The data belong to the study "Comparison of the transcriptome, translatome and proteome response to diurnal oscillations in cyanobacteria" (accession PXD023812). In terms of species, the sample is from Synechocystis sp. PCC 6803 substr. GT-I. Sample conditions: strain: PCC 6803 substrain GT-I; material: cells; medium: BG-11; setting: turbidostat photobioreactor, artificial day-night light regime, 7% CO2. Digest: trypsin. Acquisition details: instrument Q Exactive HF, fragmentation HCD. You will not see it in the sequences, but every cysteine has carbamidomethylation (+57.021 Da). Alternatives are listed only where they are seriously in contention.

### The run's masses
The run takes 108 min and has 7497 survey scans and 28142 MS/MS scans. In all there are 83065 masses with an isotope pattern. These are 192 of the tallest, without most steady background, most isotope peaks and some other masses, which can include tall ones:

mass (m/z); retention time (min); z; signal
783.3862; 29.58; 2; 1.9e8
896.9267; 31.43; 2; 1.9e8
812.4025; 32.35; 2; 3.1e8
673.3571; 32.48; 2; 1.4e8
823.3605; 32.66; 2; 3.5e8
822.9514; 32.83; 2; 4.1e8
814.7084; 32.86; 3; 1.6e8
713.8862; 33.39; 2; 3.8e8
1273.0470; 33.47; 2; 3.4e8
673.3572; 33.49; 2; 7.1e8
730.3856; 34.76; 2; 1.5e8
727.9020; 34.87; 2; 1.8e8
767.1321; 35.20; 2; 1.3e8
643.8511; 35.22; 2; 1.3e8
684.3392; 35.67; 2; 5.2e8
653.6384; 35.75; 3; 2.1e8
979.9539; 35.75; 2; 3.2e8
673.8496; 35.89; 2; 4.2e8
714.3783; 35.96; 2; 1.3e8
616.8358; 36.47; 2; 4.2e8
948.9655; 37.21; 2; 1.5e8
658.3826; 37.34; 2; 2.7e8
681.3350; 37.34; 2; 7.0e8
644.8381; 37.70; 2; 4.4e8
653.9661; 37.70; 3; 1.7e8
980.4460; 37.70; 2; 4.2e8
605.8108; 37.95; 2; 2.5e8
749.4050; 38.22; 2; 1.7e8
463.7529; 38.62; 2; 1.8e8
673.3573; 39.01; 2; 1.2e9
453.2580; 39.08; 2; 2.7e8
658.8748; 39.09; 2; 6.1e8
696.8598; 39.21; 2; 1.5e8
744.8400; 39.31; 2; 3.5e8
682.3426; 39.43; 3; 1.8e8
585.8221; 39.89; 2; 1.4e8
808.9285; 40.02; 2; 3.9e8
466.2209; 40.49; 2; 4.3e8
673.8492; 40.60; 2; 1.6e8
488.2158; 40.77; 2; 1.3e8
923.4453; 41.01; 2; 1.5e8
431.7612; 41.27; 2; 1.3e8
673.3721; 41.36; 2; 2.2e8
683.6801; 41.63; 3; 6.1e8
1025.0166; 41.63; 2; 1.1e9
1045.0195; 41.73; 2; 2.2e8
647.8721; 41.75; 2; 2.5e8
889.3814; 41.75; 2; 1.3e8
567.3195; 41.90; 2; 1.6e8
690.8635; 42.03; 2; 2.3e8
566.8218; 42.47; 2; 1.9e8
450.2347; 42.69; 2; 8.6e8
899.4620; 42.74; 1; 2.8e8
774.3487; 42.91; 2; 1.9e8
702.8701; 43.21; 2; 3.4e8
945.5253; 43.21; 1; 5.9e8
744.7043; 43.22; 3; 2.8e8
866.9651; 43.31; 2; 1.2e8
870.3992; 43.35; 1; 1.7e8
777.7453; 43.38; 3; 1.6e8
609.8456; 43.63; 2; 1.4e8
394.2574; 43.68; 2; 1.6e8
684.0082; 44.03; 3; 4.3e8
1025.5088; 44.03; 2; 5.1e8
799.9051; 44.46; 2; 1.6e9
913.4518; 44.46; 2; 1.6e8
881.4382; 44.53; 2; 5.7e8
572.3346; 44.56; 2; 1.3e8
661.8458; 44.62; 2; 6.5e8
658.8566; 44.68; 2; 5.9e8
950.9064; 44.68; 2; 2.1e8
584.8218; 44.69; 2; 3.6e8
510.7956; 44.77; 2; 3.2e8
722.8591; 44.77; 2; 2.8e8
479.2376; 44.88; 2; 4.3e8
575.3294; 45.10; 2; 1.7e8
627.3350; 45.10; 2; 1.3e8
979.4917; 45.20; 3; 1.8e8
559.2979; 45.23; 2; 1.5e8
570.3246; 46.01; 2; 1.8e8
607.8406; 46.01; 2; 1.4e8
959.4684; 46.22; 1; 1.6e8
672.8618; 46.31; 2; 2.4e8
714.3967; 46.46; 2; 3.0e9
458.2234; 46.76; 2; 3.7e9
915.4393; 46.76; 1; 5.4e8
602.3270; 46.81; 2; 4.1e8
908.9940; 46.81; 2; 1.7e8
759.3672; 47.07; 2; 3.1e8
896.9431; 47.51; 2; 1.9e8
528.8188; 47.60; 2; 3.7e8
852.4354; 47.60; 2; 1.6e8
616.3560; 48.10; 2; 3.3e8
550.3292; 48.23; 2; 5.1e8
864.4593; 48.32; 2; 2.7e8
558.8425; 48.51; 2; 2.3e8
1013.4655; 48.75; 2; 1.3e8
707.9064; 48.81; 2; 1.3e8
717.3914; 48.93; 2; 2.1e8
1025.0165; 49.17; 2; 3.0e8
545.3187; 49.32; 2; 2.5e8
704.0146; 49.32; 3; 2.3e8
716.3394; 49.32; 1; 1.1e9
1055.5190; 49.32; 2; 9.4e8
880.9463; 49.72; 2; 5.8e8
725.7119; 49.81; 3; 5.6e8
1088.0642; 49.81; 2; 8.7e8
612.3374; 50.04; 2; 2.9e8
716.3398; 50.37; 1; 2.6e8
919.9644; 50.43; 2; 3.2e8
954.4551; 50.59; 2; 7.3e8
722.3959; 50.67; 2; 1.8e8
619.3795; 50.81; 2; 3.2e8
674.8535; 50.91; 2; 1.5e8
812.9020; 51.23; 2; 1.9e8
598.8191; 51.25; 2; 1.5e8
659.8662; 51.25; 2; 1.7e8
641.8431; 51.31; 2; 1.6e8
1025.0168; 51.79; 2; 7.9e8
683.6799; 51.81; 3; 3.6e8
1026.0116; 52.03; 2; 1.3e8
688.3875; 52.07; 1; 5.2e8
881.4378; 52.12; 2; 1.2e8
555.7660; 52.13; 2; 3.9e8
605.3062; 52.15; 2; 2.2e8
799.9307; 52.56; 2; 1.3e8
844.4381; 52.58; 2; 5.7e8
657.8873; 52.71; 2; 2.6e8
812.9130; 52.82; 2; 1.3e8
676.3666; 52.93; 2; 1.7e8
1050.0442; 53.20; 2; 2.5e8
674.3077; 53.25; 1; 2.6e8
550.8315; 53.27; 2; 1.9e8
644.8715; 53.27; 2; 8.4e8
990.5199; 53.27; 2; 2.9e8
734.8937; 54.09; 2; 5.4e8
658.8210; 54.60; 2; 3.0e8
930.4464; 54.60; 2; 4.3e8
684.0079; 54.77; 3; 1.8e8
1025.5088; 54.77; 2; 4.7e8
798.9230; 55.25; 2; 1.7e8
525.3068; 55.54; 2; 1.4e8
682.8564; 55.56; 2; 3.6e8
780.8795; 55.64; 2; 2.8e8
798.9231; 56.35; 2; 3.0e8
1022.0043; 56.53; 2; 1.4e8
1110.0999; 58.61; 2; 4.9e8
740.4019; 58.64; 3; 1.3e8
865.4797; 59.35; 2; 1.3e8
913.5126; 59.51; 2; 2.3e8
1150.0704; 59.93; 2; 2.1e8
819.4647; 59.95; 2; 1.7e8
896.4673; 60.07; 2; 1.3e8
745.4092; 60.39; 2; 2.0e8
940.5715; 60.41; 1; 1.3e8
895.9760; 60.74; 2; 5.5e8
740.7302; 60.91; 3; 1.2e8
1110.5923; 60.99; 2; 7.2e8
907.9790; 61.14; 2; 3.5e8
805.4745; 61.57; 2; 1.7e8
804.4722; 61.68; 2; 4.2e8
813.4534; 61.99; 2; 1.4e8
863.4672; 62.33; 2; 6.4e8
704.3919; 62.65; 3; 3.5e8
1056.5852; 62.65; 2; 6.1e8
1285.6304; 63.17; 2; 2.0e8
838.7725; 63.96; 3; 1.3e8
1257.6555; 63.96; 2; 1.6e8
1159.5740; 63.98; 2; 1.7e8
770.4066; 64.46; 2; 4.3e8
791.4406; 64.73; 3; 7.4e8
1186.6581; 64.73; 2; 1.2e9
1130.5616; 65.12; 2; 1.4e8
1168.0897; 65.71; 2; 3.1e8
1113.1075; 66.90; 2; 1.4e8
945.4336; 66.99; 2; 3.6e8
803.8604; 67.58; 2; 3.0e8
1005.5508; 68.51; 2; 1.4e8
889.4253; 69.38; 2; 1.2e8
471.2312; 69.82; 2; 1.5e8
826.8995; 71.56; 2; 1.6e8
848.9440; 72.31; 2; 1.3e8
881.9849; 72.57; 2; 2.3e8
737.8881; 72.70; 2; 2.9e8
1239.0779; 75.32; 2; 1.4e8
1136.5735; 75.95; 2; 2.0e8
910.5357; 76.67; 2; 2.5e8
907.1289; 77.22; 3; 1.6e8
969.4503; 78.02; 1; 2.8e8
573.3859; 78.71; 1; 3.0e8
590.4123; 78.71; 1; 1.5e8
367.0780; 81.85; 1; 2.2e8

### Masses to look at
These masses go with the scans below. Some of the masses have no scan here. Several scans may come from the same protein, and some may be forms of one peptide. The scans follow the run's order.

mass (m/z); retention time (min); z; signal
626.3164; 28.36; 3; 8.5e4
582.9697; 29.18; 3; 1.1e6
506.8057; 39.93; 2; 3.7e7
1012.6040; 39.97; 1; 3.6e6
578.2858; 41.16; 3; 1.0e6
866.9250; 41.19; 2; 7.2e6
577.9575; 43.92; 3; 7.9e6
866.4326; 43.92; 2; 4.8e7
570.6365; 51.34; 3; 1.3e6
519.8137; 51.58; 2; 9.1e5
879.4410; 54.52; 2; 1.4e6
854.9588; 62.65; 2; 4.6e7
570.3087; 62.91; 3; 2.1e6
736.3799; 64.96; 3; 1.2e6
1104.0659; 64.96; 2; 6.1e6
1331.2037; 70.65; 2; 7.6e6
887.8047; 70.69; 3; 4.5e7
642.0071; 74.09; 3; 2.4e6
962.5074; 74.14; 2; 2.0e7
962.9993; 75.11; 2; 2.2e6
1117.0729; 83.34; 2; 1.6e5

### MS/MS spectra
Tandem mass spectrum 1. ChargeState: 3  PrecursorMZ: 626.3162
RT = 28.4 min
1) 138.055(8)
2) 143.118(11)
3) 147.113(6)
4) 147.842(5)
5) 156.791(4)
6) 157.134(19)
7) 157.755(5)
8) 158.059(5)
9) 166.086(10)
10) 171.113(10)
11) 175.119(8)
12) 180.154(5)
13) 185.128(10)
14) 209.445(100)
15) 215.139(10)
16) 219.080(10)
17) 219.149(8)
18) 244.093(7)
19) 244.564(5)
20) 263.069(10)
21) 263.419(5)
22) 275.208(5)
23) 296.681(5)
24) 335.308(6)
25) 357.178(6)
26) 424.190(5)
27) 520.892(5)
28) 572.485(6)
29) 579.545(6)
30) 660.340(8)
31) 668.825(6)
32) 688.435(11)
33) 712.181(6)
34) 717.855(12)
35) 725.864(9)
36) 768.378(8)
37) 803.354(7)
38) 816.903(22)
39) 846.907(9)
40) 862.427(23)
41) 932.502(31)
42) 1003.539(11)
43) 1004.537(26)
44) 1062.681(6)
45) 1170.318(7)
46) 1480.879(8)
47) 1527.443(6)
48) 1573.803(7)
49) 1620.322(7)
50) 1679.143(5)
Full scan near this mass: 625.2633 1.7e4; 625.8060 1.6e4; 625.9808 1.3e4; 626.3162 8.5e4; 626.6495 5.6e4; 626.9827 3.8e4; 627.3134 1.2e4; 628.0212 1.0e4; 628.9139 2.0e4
Suggested sequence: LANEIM[+15.9949]DAAN[+0.9840]ETGAAIKK
Reliability: fairly confident
Peak labels: {"147.113": "y1", "157.134": "a2", "185.128": "b2", "275.208": "y2", "357.178": "internal NEI", "668.825": "y13²⁺", "688.435": "y7", "803.354": "b7", "846.907": "y16²⁺", "932.502": "y9", "1003.539": "y10"}

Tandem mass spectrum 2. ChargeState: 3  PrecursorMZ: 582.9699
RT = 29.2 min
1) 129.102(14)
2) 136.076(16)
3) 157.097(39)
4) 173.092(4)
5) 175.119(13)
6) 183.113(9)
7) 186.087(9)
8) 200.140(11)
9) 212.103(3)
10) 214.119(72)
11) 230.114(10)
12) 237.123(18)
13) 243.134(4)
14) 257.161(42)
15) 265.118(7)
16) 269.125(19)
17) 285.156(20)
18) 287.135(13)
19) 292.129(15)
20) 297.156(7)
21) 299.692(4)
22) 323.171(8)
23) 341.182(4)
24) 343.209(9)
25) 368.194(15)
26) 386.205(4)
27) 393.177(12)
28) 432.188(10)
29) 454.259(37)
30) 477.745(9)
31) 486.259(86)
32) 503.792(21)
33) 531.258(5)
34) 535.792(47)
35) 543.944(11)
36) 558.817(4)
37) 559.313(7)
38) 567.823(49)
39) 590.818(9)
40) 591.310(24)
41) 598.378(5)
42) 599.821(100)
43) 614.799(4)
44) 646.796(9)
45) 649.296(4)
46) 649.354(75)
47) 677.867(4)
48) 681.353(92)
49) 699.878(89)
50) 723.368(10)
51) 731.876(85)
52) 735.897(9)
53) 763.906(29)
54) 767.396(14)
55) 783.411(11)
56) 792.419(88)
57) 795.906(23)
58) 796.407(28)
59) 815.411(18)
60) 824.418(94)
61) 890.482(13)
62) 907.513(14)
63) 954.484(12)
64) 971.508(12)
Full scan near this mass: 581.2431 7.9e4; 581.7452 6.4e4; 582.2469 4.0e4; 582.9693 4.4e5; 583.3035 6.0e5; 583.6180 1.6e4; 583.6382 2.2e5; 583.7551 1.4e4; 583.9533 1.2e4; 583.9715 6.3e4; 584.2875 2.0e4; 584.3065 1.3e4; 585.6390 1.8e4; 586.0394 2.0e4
Suggested sequence: VGGATYQVPM[+15.9949]EVRPAR
Reliability: confident
Peak labels: {"129.102": "a2", "136.076": "immonium Y", "157.097": "b2", "173.092": "internal AT", "175.119": "y1", "186.087": "internal GGA", "212.103": "internal GAT-H2O", "214.119": "b3", "230.114": "internal GAT", "237.123": "internal TY-CO", "257.161": "a4", "265.118": "internal TY", "285.156": "b4", "287.135": "internal GGAT", "292.129": "internal YQ", "299.692": "y5²⁺", "343.209": "y3", "368.194": "b5-H2O", "386.205": "b5", "393.177": "internal TYQ", "454.259": "y8-CH4SO²⁺", "477.745": "y8-NH3²⁺", "486.259": "y8²⁺", "503.792": "y9-CH4SO²⁺", "531.258": "b6-H2O", "535.792": "y9²⁺", "567.823": "y10-CH4SO²⁺", "590.818": "y10-H2O²⁺", "591.310": "y10-NH3²⁺", "598.378": "y5", "599.821": "y10²⁺", "649.354": "y11-CH4SO²⁺", "681.353": "y11²⁺", "699.878": "y12-CH4SO²⁺", "723.368": "y12-NH3²⁺", "731.876": "y12²⁺", "763.906": "y14-CH4SO²⁺", "767.396": "y13²⁺", "792.419": "y15-CH4SO²⁺", "795.906": "y14²⁺", "796.407": "y14²⁺ iso1", "815.411": "y15-H2O²⁺", "824.418": "y15²⁺", "907.513": "y8-CH4SO", "954.484": "y8-NH3", "971.508": "y8"}

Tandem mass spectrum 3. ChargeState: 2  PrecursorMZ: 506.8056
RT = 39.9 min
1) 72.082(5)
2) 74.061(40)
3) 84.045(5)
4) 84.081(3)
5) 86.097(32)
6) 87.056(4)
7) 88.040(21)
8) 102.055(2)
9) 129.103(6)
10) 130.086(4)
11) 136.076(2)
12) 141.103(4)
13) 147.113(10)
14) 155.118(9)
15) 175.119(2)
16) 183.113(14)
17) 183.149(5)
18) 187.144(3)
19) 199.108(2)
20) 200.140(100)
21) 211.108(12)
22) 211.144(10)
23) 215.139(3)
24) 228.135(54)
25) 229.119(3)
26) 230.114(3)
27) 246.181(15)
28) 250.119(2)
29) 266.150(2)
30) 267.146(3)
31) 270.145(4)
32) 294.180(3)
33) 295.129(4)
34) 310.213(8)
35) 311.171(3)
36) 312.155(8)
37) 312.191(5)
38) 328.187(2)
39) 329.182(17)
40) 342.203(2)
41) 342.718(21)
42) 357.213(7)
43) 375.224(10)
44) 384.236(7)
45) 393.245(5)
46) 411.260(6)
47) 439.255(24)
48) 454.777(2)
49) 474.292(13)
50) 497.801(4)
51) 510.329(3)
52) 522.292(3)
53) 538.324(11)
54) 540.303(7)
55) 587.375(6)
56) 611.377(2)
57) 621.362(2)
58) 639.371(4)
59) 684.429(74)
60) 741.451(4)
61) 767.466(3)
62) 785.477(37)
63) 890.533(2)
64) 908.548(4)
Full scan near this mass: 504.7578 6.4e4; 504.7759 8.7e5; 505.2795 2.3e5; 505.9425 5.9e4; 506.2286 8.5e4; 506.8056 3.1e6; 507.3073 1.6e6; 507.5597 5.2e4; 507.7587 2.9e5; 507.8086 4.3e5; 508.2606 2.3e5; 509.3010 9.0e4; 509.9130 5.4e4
Suggested sequence: NLTPLVEVK
Reliability: confident
Peak labels: {"72.082": "immonium V", "74.061": "immonium T", "84.045": "immonium E-H2O", "84.081": "immonium K-NH3", "86.097": "immonium L/I", "87.056": "a1", "102.055": "immonium E", "129.103": "y1-H2O", "130.086": "y1-NH3", "147.113": "y1", "183.149": "internal PL-CO", "187.144": "internal LT-CO", "199.108": "internal TP", "200.140": "a2", "211.108": "b2-NH3", "211.144": "internal PL", "215.139": "internal LT", "228.135": "b2", "229.119": "internal VE", "246.181": "y2", "294.180": "internal LTP-H2O", "310.213": "internal PLV", "311.171": "b3-H2O", "312.155": "b3-NH3", "312.191": "internal LTP", "328.187": "internal VEV", "329.182": "b3", "342.203": "internal LVE", "342.718": "y6²⁺", "357.213": "y3-H2O", "375.224": "y3", "384.236": "y7-H2O²⁺", "393.245": "y7²⁺", "411.260": "internal TPLV", "439.255": "internal PLVE", "474.292": "y4", "497.801": "precursor-H2O²⁺", "522.292": "b5-NH3", "538.324": "internal PLVEV", "587.375": "y5", "621.362": "b6-NH3", "684.429": "y6", "767.466": "y7-H2O", "785.477": "y7"}

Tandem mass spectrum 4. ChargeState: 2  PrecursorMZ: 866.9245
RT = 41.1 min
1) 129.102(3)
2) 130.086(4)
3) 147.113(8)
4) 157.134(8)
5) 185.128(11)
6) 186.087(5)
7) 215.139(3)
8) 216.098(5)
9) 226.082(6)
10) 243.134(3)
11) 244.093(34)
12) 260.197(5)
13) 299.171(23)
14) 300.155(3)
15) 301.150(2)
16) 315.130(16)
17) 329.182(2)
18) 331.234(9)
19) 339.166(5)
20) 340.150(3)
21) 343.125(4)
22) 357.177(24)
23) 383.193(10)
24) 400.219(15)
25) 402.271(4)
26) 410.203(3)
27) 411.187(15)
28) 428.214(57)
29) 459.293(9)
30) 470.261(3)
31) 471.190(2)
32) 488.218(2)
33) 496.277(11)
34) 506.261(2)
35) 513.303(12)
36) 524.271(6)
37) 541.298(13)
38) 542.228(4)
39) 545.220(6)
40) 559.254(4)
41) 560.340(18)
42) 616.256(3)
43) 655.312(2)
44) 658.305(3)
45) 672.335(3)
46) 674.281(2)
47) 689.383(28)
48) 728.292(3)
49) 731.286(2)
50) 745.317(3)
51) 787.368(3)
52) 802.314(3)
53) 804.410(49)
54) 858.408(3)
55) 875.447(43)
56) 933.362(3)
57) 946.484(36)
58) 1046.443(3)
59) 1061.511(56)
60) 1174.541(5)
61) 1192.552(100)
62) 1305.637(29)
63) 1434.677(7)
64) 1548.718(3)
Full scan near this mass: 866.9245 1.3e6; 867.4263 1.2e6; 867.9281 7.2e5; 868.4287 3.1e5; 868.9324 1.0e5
Suggested sequence: LANEIMDAAN[+0.9840]ETGAAIK
Reliability: confident
Peak labels: {"129.102": "y1-H2O", "130.086": "y1-NH3", "147.113": "y1", "157.134": "a2", "185.128": "b2", "186.087": "internal AN", "215.139": "internal EI-CO", "216.098": "internal NE-CO", "226.082": "internal NE-H2O", "243.134": "internal EI", "244.093": "internal NE", "260.197": "y2", "299.171": "b3", "301.150": "internal TGAA", "315.130": "internal ANE", "331.234": "y3", "339.166": "internal NEI-H2O", "357.177": "internal NEI", "400.219": "a4", "402.271": "y4", "410.203": "b4-H2O", "411.187": "b4-NH3", "428.214": "b4", "459.293": "y5", "488.218": "internal NEIM", "513.303": "a5", "524.271": "b5-NH3", "541.298": "b5", "560.340": "y6", "655.312": "b6-NH3", "672.335": "b6", "689.383": "y7", "787.368": "b7", "804.410": "y8", "858.408": "b8", "875.447": "y9", "946.484": "y10", "1061.511": "y11", "1174.541": "y12-H2O", "1192.552": "y12", "1305.637": "y13", "1434.677": "y14", "1548.718": "y15"}

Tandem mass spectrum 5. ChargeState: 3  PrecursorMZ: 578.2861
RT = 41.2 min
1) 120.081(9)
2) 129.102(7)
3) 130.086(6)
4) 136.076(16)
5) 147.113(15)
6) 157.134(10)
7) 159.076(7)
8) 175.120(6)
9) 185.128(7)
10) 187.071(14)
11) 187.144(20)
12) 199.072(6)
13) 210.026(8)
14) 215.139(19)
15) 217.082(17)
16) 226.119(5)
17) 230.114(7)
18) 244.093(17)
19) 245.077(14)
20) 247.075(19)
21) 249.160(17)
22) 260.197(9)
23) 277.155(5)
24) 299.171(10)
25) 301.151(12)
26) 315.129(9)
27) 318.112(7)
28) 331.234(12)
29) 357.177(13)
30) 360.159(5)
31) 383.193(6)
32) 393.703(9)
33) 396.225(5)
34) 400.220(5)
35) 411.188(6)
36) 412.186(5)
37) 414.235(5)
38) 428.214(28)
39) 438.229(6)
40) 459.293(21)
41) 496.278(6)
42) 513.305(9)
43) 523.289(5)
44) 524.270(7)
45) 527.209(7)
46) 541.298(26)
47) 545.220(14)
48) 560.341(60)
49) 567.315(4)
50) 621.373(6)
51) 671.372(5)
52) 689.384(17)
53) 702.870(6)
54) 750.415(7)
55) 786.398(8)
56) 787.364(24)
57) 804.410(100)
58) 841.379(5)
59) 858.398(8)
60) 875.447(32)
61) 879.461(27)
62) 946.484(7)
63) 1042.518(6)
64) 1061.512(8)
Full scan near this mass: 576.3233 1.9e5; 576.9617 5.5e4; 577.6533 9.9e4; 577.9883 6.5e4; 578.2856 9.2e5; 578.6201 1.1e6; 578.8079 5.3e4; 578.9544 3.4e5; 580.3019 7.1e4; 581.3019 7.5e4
Same neutral mass as scan 4, in a different charge state and at about the same time. The peaks in common include scan 4's y3, y5, y6, y7, y8, y9, y10 and y11.
Suggested sequence: LANEIMDAAN[+0.9840]ETGAAIK
Reliability: confident
Peak labels: {"129.102": "y1-H2O", "130.086": "y1-NH3", "147.113": "y1", "157.134": "a2", "159.076": "internal TG", "185.128": "b2", "187.071": "internal DA", "217.082": "internal N[+0.9840]E-CO", "230.114": "internal TGA", "244.093": "internal NE", "245.077": "internal N[+0.9840]E", "247.075": "internal MD", "260.197": "y2", "299.171": "b3", "301.151": "internal TGAA", "315.129": "internal ANE", "318.112": "internal MDA", "331.234": "y3", "357.177": "internal NEI", "360.159": "internal IMD", "393.703": "y8-H2O²⁺", "400.220": "a4", "411.188": "b4-NH3", "428.214": "b4", "438.229": "y9²⁺", "459.293": "y5", "513.305": "a5", "523.289": "b5-H2O", "524.270": "b5-NH3", "541.298": "b5", "560.341": "y6", "671.372": "y7-H2O", "689.384": "y7", "786.398": "y8-H2O", "787.364": "b7", "804.410": "y8", "841.379": "b8-NH3", "858.398": "b8", "875.447": "y9", "946.484": "y10", "1061.512": "y11"}

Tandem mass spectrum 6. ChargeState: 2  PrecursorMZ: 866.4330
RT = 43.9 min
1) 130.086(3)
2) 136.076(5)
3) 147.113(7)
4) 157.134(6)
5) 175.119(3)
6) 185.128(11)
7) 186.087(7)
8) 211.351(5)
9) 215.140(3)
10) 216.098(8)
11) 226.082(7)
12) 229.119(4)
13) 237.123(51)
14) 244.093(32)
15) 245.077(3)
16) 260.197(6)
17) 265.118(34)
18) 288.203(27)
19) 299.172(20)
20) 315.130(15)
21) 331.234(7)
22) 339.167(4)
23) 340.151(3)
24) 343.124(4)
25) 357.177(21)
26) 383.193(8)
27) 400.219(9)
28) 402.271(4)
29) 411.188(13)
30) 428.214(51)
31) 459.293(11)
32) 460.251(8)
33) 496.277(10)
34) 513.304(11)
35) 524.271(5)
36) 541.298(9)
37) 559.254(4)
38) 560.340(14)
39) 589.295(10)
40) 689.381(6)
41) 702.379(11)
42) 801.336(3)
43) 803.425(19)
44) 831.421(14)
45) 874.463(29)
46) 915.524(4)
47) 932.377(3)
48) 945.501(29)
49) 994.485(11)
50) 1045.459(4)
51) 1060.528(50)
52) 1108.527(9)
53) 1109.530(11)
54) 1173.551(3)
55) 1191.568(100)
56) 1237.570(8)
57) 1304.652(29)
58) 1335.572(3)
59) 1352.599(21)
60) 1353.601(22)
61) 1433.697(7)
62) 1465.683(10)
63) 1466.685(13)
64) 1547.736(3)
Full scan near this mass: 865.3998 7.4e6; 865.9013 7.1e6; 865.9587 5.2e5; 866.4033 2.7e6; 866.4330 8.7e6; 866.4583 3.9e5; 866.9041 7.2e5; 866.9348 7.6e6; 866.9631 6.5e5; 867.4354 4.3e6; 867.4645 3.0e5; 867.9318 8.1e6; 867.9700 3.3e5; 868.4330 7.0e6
Relative to scan 4, this peptide measures about 0.98 Da lighter. Shared peaks include that scan's b5, y1, y2, y3, y4, y5, y6 and y7. Shifted by that mass: scan 4's y8 to 803.425, y9 to 874.463, y10 to 945.501, y11 to 1060.528, y12 to 1191.568.
Suggested sequence: LANEIMDAANETGAAIK
Reliability: confident
Peak labels: {"130.086": "y1-NH3", "147.113": "y1", "157.134": "a2", "185.128": "b2", "186.087": "internal AN", "216.098": "internal NE-CO", "226.082": "internal NE-H2O", "244.093": "internal NE", "260.197": "y2", "299.172": "b3", "315.130": "internal ANE", "331.234": "y3", "339.167": "internal NEI-H2O", "357.177": "internal NEI", "400.219": "a4", "402.271": "y4", "411.188": "b4-NH3", "428.214": "b4", "459.293": "y5", "513.304": "a5", "524.271": "b5-NH3", "541.298": "b5", "560.340": "y6", "689.381": "y7", "803.425": "y8", "874.463": "y9", "945.501": "y10", "1060.528": "y11", "1173.551": "y12-H2O", "1191.568": "y12", "1304.652": "y13", "1433.697": "y14", "1547.736": "y15"}
Likely interfering peptide: TYIDENYEIEGDLR (2+, m/z 865.40): y1 175.119, b2 265.118, y2 288.203, y4 460.251, y5 589.295, y6 702.379, y7 831.421, y8 994.485, y9 1108.527, y10 1237.570, y11 1352.599, y12 1465.683

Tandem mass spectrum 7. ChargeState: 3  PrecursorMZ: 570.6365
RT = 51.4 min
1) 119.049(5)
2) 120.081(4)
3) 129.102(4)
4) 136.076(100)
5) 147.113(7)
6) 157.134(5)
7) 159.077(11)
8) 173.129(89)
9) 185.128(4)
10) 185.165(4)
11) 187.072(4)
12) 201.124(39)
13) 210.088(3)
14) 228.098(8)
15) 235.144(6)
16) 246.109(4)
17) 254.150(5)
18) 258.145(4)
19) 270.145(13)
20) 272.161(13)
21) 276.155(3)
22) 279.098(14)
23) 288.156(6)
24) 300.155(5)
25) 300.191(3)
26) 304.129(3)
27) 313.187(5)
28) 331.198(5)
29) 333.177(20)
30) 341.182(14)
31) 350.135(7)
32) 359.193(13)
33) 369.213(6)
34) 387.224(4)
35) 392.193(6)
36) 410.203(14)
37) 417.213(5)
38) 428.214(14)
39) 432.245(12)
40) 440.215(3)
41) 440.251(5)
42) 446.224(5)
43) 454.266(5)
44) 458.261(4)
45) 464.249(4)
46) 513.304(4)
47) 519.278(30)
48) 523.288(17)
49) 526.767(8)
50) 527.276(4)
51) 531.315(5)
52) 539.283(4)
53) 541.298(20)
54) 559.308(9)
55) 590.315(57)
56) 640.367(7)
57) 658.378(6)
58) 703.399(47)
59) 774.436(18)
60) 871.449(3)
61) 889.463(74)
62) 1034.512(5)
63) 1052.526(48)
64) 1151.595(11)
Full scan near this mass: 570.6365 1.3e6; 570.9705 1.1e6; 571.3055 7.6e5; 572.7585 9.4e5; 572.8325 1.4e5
Suggested sequence: SLASSIVYN[+0.9840]ALASVGEK
Reliability: confident
Peak labels: {"129.102": "y1-H2O", "136.076": "immonium Y", "147.113": "y1", "157.134": "internal LA-CO", "159.077": "internal AS", "173.129": "a2", "185.128": "internal LA", "187.072": "internal N[+0.9840]A", "201.124": "b2", "228.098": "internal ASS-H2O", "246.109": "internal ASS", "254.150": "b3-H2O", "258.145": "y2-H2O", "270.145": "internal SSI-H2O", "272.161": "b3", "276.155": "y2", "279.098": "internal YN[+0.9840]", "288.156": "internal SSI", "300.155": "internal N[+0.9840]AL", "300.191": "internal SIV", "331.198": "a4", "333.177": "y3", "341.182": "b4-H2O", "350.135": "internal YN[+0.9840]A", "359.193": "b4", "387.224": "internal SSIV", "428.214": "b5-H2O", "432.245": "y4", "446.224": "b5", "519.278": "y5", "526.767": "y10²⁺", "531.315": "a6", "541.298": "b6-H2O", "559.308": "b6", "590.315": "y6", "640.367": "b7-H2O", "658.378": "b7", "703.399": "y7", "774.436": "y8", "871.449": "y9-H2O", "889.463": "y9", "1034.512": "y10-H2O", "1052.526": "y10", "1151.595": "y11"}

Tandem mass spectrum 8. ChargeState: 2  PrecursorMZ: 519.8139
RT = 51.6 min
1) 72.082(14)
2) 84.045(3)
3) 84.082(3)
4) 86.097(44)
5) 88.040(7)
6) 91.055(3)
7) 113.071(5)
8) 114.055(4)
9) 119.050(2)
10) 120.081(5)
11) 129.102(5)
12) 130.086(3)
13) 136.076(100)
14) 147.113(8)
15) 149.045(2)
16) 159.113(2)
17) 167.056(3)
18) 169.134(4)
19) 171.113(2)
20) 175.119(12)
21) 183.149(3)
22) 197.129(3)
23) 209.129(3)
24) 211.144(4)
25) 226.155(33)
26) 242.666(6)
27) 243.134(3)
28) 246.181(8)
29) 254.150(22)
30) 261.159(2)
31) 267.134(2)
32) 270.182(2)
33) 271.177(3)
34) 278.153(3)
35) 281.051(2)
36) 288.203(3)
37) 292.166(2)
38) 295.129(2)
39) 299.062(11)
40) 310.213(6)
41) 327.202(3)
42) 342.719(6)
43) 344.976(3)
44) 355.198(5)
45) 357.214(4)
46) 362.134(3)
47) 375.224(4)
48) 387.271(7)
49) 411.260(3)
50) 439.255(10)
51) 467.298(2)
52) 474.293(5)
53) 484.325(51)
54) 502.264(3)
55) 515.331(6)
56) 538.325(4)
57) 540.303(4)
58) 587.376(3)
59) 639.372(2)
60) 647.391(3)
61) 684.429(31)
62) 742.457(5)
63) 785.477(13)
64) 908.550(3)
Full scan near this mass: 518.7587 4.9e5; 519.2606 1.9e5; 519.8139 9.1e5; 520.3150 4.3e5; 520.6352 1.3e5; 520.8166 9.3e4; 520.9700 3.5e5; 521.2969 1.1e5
Relative to scan 3, the neutral mass is about 26.02 Da heavier. Recurring here: that scan's y1, y2, y3, y4, y5, y6, y6²⁺ and y7. Shifted by that mass: scan 3's b2 to 254.150, b3 to 355.198.
Suggested sequence: [+26.0157]-NLTPLVEVK
Reliability: fairly confident
Peak labels: {"72.082": "immonium V", "84.045": "immonium E-H2O", "84.082": "immonium K-NH3", "86.097": "immonium L/I", "113.071": "a1", "129.102": "y1-H2O", "130.086": "y1-NH3", "147.113": "y1", "226.155": "a2", "246.181": "y2", "254.150": "b2", "310.213": "internal PLV", "327.202": "a3", "342.719": "y6²⁺", "355.198": "b3", "357.214": "y3-H2O", "375.224": "y3", "411.260": "internal TPLV", "439.255": "internal PLVE", "474.293": "y4", "538.325": "internal PLVEV", "587.376": "y5", "684.429": "y6", "785.477": "y7"}

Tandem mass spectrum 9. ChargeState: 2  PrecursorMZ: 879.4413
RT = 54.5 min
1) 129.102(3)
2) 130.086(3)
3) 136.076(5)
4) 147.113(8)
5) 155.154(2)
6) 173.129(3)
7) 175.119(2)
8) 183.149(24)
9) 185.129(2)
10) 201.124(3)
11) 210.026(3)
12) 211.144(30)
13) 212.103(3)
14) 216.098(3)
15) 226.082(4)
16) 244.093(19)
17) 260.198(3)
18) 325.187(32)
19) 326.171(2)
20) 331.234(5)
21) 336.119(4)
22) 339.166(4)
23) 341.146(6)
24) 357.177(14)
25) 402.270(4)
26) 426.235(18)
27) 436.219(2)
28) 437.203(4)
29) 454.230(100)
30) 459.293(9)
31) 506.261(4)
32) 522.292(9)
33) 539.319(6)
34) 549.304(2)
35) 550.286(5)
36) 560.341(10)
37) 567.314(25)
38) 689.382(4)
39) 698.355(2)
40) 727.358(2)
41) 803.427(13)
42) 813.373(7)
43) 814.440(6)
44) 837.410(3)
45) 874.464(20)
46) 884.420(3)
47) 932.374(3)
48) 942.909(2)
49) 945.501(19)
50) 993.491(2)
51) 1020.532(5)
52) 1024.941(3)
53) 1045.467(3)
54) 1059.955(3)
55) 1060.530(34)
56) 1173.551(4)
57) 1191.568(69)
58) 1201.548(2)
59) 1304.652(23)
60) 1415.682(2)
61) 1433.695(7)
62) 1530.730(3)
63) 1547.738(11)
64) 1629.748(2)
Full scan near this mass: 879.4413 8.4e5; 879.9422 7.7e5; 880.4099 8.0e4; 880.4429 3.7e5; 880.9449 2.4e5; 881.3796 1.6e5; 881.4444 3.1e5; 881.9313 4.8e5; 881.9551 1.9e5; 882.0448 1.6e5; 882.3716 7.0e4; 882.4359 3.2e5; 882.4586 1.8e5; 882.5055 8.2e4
Compared with scan 6, the neutral mass is about 26.02 Da heavier. Recurring here: scan 6's y8, y9, y10, y11, y12, y13, y14 and y15. Shifted by that mass: that scan's b2 to 211.144, b3 to 325.187, b4 to 454.230, b5 to 567.314.
Suggested sequence: [+26.0157]-LANEIMDAANETGAAIK
Reliability: tentative
Peak labels: {"129.102": "y1-H2O", "130.086": "y1-NH3", "147.113": "y1", "183.149": "a2", "185.129": "internal AI", "211.144": "b2", "216.098": "internal NE-CO", "226.082": "internal NE-H2O", "244.093": "internal NE", "260.198": "y2", "325.187": "b3", "331.234": "y3", "339.166": "internal NEI-H2O", "357.177": "internal NEI", "402.270": "y4", "426.235": "a4", "436.219": "b4-H2O", "437.203": "b4-NH3", "454.230": "b4", "459.293": "y5", "539.319": "a5", "549.304": "b5-H2O", "550.286": "b5-NH3", "560.341": "y6", "567.314": "b5", "689.382": "y7", "698.355": "b6", "803.427": "y8", "874.464": "y9", "884.420": "b8", "945.501": "y10", "1060.530": "y11", "1173.551": "y12-H2O", "1191.568": "y12", "1304.652": "y13", "1415.682": "y14-H2O", "1433.695": "y14", "1547.738": "y15"}

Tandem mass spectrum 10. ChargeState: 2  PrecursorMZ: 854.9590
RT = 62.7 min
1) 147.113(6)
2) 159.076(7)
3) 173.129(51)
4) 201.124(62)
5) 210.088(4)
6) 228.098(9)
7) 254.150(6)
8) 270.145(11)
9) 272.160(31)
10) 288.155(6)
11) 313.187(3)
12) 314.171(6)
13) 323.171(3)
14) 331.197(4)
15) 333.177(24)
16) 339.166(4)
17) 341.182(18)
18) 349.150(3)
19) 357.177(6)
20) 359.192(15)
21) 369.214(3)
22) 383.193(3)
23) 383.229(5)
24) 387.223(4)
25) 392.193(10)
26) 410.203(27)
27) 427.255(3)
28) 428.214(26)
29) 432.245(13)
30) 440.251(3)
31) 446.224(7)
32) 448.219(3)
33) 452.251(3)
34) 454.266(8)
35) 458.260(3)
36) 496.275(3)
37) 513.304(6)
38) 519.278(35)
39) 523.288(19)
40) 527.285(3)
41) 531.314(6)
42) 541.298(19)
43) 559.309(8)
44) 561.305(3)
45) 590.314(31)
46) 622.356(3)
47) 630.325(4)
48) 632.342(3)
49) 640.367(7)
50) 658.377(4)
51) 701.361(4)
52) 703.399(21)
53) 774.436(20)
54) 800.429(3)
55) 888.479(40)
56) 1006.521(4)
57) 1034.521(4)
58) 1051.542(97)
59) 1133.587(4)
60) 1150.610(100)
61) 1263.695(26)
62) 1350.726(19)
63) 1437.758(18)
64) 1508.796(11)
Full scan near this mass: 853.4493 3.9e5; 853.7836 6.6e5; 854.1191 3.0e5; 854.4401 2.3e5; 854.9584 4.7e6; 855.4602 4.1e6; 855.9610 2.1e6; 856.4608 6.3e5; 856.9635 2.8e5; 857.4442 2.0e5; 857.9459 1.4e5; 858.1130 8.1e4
Against scan 7, the neutral mass is about 0.98 Da lighter. Shared peaks include that scan's b7, y1, y3, y4, y5, y6, y7 and y8. Moved by the same mass: that scan's y9 to 888.479, y10 to 1051.542, y11 to 1150.610.
Suggested sequence: SLASSIVYNALASVGEK
Reliability: confident
Peak labels: {"147.113": "y1", "159.076": "internal AS", "173.129": "a2", "201.124": "b2", "254.150": "b3-H2O", "270.145": "internal SSI-H2O", "272.160": "b3", "288.155": "internal SSI", "331.197": "a4", "333.177": "y3", "341.182": "b4-H2O", "349.150": "internal YNA", "359.192": "b4", "387.223": "internal SSIV", "428.214": "b5-H2O", "432.245": "y4", "446.224": "b5", "448.219": "internal VYNA", "519.278": "y5", "531.314": "a6", "541.298": "b6-H2O", "559.309": "b6", "590.314": "y6", "640.367": "b7-H2O", "658.377": "b7", "703.399": "y7", "774.436": "y8", "888.479": "y9", "1006.521": "b10", "1034.521": "y10-NH3", "1051.542": "y10", "1133.587": "y11-NH3", "1150.610": "y11", "1263.695": "y12", "1350.726": "y13", "1437.758": "y14", "1508.796": "y15"}

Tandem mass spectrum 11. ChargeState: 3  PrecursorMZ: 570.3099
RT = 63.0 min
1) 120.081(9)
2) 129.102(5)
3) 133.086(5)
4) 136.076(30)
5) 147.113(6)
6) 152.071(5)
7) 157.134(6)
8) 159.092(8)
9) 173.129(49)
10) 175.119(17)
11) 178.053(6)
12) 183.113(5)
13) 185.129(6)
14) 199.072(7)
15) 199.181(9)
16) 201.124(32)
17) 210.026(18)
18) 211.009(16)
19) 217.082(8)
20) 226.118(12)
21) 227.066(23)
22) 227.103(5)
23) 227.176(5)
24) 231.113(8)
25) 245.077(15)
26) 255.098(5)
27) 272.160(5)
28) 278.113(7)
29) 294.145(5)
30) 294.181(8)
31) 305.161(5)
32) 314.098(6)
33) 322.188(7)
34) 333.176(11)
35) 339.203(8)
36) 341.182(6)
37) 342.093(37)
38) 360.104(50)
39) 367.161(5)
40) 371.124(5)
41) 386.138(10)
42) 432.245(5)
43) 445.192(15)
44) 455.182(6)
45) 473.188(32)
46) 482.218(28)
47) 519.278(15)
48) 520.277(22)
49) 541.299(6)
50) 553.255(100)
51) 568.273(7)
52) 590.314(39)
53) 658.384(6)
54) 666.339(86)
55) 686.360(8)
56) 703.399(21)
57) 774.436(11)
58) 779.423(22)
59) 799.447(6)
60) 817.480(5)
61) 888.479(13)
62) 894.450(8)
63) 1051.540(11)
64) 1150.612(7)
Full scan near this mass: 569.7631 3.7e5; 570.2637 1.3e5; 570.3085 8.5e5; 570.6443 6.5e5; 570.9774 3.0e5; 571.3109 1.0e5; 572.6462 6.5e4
Same neutral mass as scan 10, at another charge and at about the same time. The peaks in common include that scan's y4, y5, y6, y7, y8, y9, y10 and y11.
Suggested sequence: SLASSIVYNALASVGEK
Reliability: confident
Peak labels: {"129.102": "y1-H2O", "136.076": "immonium Y", "147.113": "y1", "173.129": "a2", "183.113": "b2-H2O", "201.124": "b2", "272.160": "b3", "333.176": "y3", "341.182": "b4-H2O", "432.245": "y4", "519.278": "y5", "541.299": "b6-H2O", "590.314": "y6", "658.384": "b7", "703.399": "y7", "774.436": "y8", "888.479": "y9", "1051.540": "y10", "1150.612": "y11"}

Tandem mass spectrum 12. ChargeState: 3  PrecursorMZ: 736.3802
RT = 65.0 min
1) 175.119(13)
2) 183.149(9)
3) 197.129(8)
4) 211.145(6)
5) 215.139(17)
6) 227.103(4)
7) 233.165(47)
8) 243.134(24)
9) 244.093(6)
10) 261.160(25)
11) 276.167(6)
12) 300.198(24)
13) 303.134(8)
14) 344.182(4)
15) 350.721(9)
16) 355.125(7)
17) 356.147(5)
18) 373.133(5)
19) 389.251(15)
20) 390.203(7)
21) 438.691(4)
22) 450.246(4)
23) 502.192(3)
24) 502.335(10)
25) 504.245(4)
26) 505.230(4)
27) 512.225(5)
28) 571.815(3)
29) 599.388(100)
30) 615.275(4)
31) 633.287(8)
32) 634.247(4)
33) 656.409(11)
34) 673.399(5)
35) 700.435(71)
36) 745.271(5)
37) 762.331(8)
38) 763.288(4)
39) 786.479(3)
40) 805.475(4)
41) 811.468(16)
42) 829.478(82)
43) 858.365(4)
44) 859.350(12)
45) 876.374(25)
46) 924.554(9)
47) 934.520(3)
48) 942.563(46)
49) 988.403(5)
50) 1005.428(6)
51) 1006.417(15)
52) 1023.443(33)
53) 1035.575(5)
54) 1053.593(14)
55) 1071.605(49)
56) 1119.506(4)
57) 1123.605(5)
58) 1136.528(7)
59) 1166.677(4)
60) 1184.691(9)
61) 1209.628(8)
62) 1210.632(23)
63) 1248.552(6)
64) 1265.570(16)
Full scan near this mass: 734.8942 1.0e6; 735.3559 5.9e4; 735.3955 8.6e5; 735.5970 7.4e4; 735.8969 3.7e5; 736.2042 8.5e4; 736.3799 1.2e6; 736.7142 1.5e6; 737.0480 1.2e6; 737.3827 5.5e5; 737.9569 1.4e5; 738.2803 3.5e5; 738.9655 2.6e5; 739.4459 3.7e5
Suggested sequence: FLEDQENFLEIETPILTR
Reliability: confident
Peak labels: {"175.119": "y1", "183.149": "internal PI-CO", "197.129": "internal LT-H2O", "211.145": "internal PI", "215.139": "internal LT", "233.165": "a2", "243.134": "internal LE", "244.093": "internal DQ", "261.160": "b2", "276.167": "y2", "300.198": "y5²⁺", "344.182": "internal IET", "350.721": "y6²⁺", "355.125": "internal EDQ-H2O", "373.133": "internal EDQ", "389.251": "y3", "390.203": "b3", "502.335": "y4", "504.245": "internal ENFL", "505.230": "b4", "599.388": "y5", "615.275": "b5-H2O", "633.287": "b5", "700.435": "y6", "762.331": "b6", "811.468": "y7-H2O", "829.478": "y7", "858.365": "b7-H2O", "859.350": "b7-NH3", "876.374": "b7", "924.554": "y8-H2O", "942.563": "y8", "1005.428": "b8-H2O", "1006.417": "b8-NH3", "1023.443": "b8", "1053.593": "y9-H2O", "1071.605": "y9", "1119.506": "b9-NH3", "1136.528": "b9", "1166.677": "y10-H2O", "1184.691": "y10", "1248.552": "b10-NH3", "1265.570": "b10"}

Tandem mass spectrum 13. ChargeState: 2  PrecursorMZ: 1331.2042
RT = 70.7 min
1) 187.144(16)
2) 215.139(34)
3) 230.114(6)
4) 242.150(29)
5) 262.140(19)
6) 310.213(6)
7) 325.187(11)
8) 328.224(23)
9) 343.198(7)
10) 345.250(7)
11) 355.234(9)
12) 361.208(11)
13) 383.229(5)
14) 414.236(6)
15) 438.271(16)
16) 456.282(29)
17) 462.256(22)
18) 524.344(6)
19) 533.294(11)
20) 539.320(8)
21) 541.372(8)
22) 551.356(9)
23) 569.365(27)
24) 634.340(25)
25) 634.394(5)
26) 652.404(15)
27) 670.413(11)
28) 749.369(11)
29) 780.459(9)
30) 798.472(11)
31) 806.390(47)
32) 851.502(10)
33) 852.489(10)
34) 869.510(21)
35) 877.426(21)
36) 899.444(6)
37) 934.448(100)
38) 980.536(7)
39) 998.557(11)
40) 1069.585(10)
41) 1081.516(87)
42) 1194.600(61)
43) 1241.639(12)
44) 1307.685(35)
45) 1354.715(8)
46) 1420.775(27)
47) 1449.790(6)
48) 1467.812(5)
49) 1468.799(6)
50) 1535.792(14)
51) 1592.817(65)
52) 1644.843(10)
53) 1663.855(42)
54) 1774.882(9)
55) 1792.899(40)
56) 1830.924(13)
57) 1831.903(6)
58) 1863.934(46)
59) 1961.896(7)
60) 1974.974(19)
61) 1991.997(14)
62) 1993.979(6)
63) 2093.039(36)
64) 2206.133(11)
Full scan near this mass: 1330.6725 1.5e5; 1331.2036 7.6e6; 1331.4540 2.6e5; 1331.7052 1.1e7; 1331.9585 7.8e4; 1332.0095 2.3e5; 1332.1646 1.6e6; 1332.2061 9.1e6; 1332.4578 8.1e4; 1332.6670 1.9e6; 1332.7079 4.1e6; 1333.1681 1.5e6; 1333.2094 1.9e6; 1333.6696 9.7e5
Suggested sequence: TLLQLTQAEAGDLLLFGAGDTATVDK
Reliability: confident
Peak labels: {"187.144": "a2", "215.139": "b2", "230.114": "internal TQ", "242.150": "internal LQ", "262.140": "y2", "310.213": "b3-H2O", "328.224": "b3", "343.198": "y3-H2O", "355.234": "internal LLQ", "361.208": "y3", "414.236": "internal LTQA", "438.271": "b4-H2O", "456.282": "b4", "462.256": "y4", "533.294": "y5", "541.372": "a5", "551.356": "b5-H2O", "569.365": "b5", "634.340": "y6", "652.404": "b6-H2O", "670.413": "b6", "749.369": "y7", "780.459": "b7-H2O", "798.472": "b7", "806.390": "y8", "851.502": "b8-H2O", "852.489": "b8-NH3", "869.510": "b8", "877.426": "y9", "934.448": "y10", "980.536": "b9-H2O", "998.557": "b9", "1069.585": "b10", "1081.516": "y11", "1194.600": "y12", "1241.639": "b12", "1307.685": "y13", "1354.715": "b13", "1420.775": "y14", "1449.790": "b14-H2O", "1467.812": "b14", "1535.792": "y15", "1592.817": "y16", "1663.855": "y17", "1774.882": "y18-H2O", "1792.899": "y18", "1863.934": "y19", "1974.974": "y20-NH3", "1991.997": "y20", "2093.039": "y21", "2206.133": "y22"}

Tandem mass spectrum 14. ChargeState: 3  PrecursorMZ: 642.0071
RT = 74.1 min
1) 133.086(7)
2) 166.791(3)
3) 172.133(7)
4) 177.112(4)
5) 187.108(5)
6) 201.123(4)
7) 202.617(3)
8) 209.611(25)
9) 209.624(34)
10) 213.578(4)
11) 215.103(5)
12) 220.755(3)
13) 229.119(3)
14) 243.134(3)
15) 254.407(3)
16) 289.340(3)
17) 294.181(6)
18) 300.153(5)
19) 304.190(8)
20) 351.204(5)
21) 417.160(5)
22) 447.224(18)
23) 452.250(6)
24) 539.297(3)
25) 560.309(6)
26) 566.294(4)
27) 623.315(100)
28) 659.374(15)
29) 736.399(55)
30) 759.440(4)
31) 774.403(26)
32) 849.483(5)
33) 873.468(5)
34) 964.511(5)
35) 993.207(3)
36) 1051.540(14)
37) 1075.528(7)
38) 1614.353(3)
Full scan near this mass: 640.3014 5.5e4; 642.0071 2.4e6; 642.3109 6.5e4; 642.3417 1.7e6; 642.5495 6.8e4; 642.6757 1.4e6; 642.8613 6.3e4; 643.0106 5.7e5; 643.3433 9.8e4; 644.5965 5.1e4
Suggested sequence: FGLELVDVSDLLGNTGFK
Reliability: confident
Peak labels: {"187.108": "internal VS", "201.123": "internal DL-CO", "215.103": "internal VD", "229.119": "internal DL", "243.134": "internal LE", "294.181": "y2", "300.153": "internal GLE", "351.204": "y3", "417.160": "internal DVSD", "447.224": "b4", "452.250": "y4", "560.309": "b5", "566.294": "y5", "623.315": "y6", "659.374": "b6", "736.399": "y7", "774.403": "b7", "849.483": "y8", "873.468": "b8", "964.511": "y9", "1051.540": "y10", "1075.528": "b10"}

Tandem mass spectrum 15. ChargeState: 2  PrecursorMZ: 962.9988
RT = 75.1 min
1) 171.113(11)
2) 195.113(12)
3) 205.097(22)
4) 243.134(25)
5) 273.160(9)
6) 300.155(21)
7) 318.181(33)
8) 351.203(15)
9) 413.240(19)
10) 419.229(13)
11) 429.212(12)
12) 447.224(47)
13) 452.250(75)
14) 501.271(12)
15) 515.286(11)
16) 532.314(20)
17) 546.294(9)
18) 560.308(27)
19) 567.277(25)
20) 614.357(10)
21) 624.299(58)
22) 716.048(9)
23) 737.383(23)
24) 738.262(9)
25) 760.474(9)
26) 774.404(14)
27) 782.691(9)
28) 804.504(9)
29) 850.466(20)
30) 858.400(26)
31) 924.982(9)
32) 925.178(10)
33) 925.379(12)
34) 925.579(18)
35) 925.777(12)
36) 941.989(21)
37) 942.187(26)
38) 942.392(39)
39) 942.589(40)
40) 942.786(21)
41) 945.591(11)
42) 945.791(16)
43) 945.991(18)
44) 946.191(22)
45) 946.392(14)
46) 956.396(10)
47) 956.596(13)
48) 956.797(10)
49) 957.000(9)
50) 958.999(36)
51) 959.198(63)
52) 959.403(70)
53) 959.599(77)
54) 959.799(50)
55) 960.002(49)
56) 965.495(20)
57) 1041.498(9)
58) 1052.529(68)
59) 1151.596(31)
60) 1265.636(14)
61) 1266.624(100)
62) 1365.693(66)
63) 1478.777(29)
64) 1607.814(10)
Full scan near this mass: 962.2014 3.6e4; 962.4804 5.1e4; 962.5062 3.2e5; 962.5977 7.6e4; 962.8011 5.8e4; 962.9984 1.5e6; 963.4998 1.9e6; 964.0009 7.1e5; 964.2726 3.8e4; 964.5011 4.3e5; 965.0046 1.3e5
Relative to scan 14, this peptide measures about 0.98 Da heavier. Shared peaks include that scan's b4, b5, b7, y3 and y4. Shifted by that mass: that scan's y5 to 567.277, y6 to 624.299, y7 to 737.383, y8 to 850.466, y9 to 965.495.
Suggested sequence: FGLELVDVSDLLGN[+0.9840]TGFK
Reliability: confident
Peak labels: {"171.113": "internal GL", "205.097": "b2", "243.134": "internal LE", "300.155": "internal GLE", "318.181": "b3", "351.203": "y3", "413.240": "internal GLEL", "419.229": "a4", "429.212": "b4-H2O", "447.224": "b4", "452.250": "y4", "532.314": "a5", "560.308": "b5", "567.277": "y5", "624.299": "y6", "737.383": "y7", "774.404": "b7", "850.466": "y8", "965.495": "y9", "1052.529": "y10", "1151.596": "y11", "1266.624": "y12", "1365.693": "y13", "1478.777": "y14", "1607.814": "y15"}

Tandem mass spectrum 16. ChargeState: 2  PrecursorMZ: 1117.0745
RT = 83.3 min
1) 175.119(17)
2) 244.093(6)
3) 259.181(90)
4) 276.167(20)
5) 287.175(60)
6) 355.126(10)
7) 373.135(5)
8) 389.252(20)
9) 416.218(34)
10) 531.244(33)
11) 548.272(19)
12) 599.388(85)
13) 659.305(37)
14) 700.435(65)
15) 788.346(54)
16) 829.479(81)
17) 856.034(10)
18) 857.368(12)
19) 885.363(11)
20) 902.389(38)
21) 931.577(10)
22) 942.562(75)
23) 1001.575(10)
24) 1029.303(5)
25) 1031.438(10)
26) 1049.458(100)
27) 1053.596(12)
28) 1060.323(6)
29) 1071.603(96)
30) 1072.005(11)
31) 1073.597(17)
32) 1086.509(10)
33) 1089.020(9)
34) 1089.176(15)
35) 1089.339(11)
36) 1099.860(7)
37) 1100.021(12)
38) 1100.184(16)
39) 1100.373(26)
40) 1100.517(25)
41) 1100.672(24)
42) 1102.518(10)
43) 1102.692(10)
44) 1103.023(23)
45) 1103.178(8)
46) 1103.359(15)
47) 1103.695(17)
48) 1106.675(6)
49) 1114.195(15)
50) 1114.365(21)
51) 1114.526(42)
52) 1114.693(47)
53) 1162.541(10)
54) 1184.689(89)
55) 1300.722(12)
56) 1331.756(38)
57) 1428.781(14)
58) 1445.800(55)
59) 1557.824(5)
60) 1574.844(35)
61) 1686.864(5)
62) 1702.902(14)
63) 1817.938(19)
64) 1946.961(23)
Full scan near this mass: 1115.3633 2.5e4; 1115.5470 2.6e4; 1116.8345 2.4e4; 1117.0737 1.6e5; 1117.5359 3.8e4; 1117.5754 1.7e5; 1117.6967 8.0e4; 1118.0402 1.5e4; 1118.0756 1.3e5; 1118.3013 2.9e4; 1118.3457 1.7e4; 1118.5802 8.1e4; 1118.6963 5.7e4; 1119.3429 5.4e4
Against scan 12, this peptide measures about 26.02 Da heavier. Recurring here: that scan's y2, y3, y5, y6, y7, y8, y9 and y10. Shifted by that mass: scan 12's b2 to 287.175, b3 to 416.218, b4 to 531.244, b5 to 659.305, b6 to 788.346.
Suggested sequence: [+26.0157]-FLEDQENFLEIETPILTR
Reliability: leaning
Peak labels: {"175.119": "y1", "244.093": "internal DQ", "259.181": "a2", "276.167": "y2", "287.175": "b2", "355.126": "internal EDQ-H2O", "373.135": "internal EDQ", "389.252": "y3", "416.218": "b3", "531.244": "b4", "599.388": "y5", "659.305": "b5", "700.435": "y6", "788.346": "b6", "829.479": "y7", "885.363": "b7-NH3", "902.389": "b7", "942.562": "y8", "1031.438": "b8-H2O", "1049.458": "b8", "1053.596": "y9-H2O", "1071.603": "y9", "1162.541": "b9", "1184.689": "y10", "1331.756": "y11", "1428.781": "y12-NH3", "1445.800": "y12", "1557.824": "y13-NH3", "1574.844": "y13", "1702.902": "y14", "1817.938": "y15", "1946.961": "y16"}

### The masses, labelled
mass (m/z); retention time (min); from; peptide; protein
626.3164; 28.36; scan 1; LANEIM[+15.9949]DAAN[+0.9840]ETGAAIKK; rpsG
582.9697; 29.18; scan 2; VGGATYQVPM[+15.9949]EVRPAR; rpsG
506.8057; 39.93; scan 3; NLTPLVEVK; rpsG
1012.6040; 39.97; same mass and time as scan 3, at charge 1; NLTPLVEVK; rpsG
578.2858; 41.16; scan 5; LANEIMDAAN[+0.9840]ETGAAIK; rpsG
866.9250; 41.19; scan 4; LANEIMDAAN[+0.9840]ETGAAIK; rpsG
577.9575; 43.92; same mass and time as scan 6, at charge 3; LANEIMDAANETGAAIK; rpsG
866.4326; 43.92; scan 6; LANEIMDAANETGAAIK; rpsG
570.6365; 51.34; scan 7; SLASSIVYN[+0.9840]ALASVGEK; rpsG
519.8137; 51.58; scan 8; [+26.0157]-NLTPLVEVK; rpsG
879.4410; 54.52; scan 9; [+26.0157]-LANEIMDAANETGAAIK (uncertain); rpsG, if the peptide is right
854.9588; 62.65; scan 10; SLASSIVYNALASVGEK; rpsG
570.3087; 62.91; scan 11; SLASSIVYNALASVGEK; rpsG
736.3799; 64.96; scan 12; FLEDQENFLEIETPILTR; aspS
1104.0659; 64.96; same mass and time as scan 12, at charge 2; FLEDQENFLEIETPILTR; aspS
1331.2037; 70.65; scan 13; TLLQLTQAEAGDLLLFGAGDTATVDK; aspS
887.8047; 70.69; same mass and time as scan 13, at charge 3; TLLQLTQAEAGDLLLFGAGDTATVDK; aspS
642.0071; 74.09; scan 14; FGLELVDVSDLLGNTGFK; aspS
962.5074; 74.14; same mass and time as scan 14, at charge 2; FGLELVDVSDLLGNTGFK; aspS
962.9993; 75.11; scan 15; FGLELVDVSDLLGN[+0.9840]TGFK; aspS
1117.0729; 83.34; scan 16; [+26.0157]-FLEDQENFLEIETPILTR (uncertain); aspS, if the peptide is right

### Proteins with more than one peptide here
- Scans 1, 2, 3, 4, 5, 6, 7, 8, 10 and 11: 5 peptides of Small ribosomal subunit protein uS7 (rpsG, P74229). These scans cover residues 37-53, 68-76, 80-95 and 120-137 of its 156 residues. Scan 9 may belong here too.
- Scans 12, 13, 14 and 15: 3 peptides of Aspartate--tRNA(Asp/Asn) ligase (aspS, P73851). These scans cover residues 157-174, 296-313 and 388-413 of its 599 residues. Scan 16 may belong here too.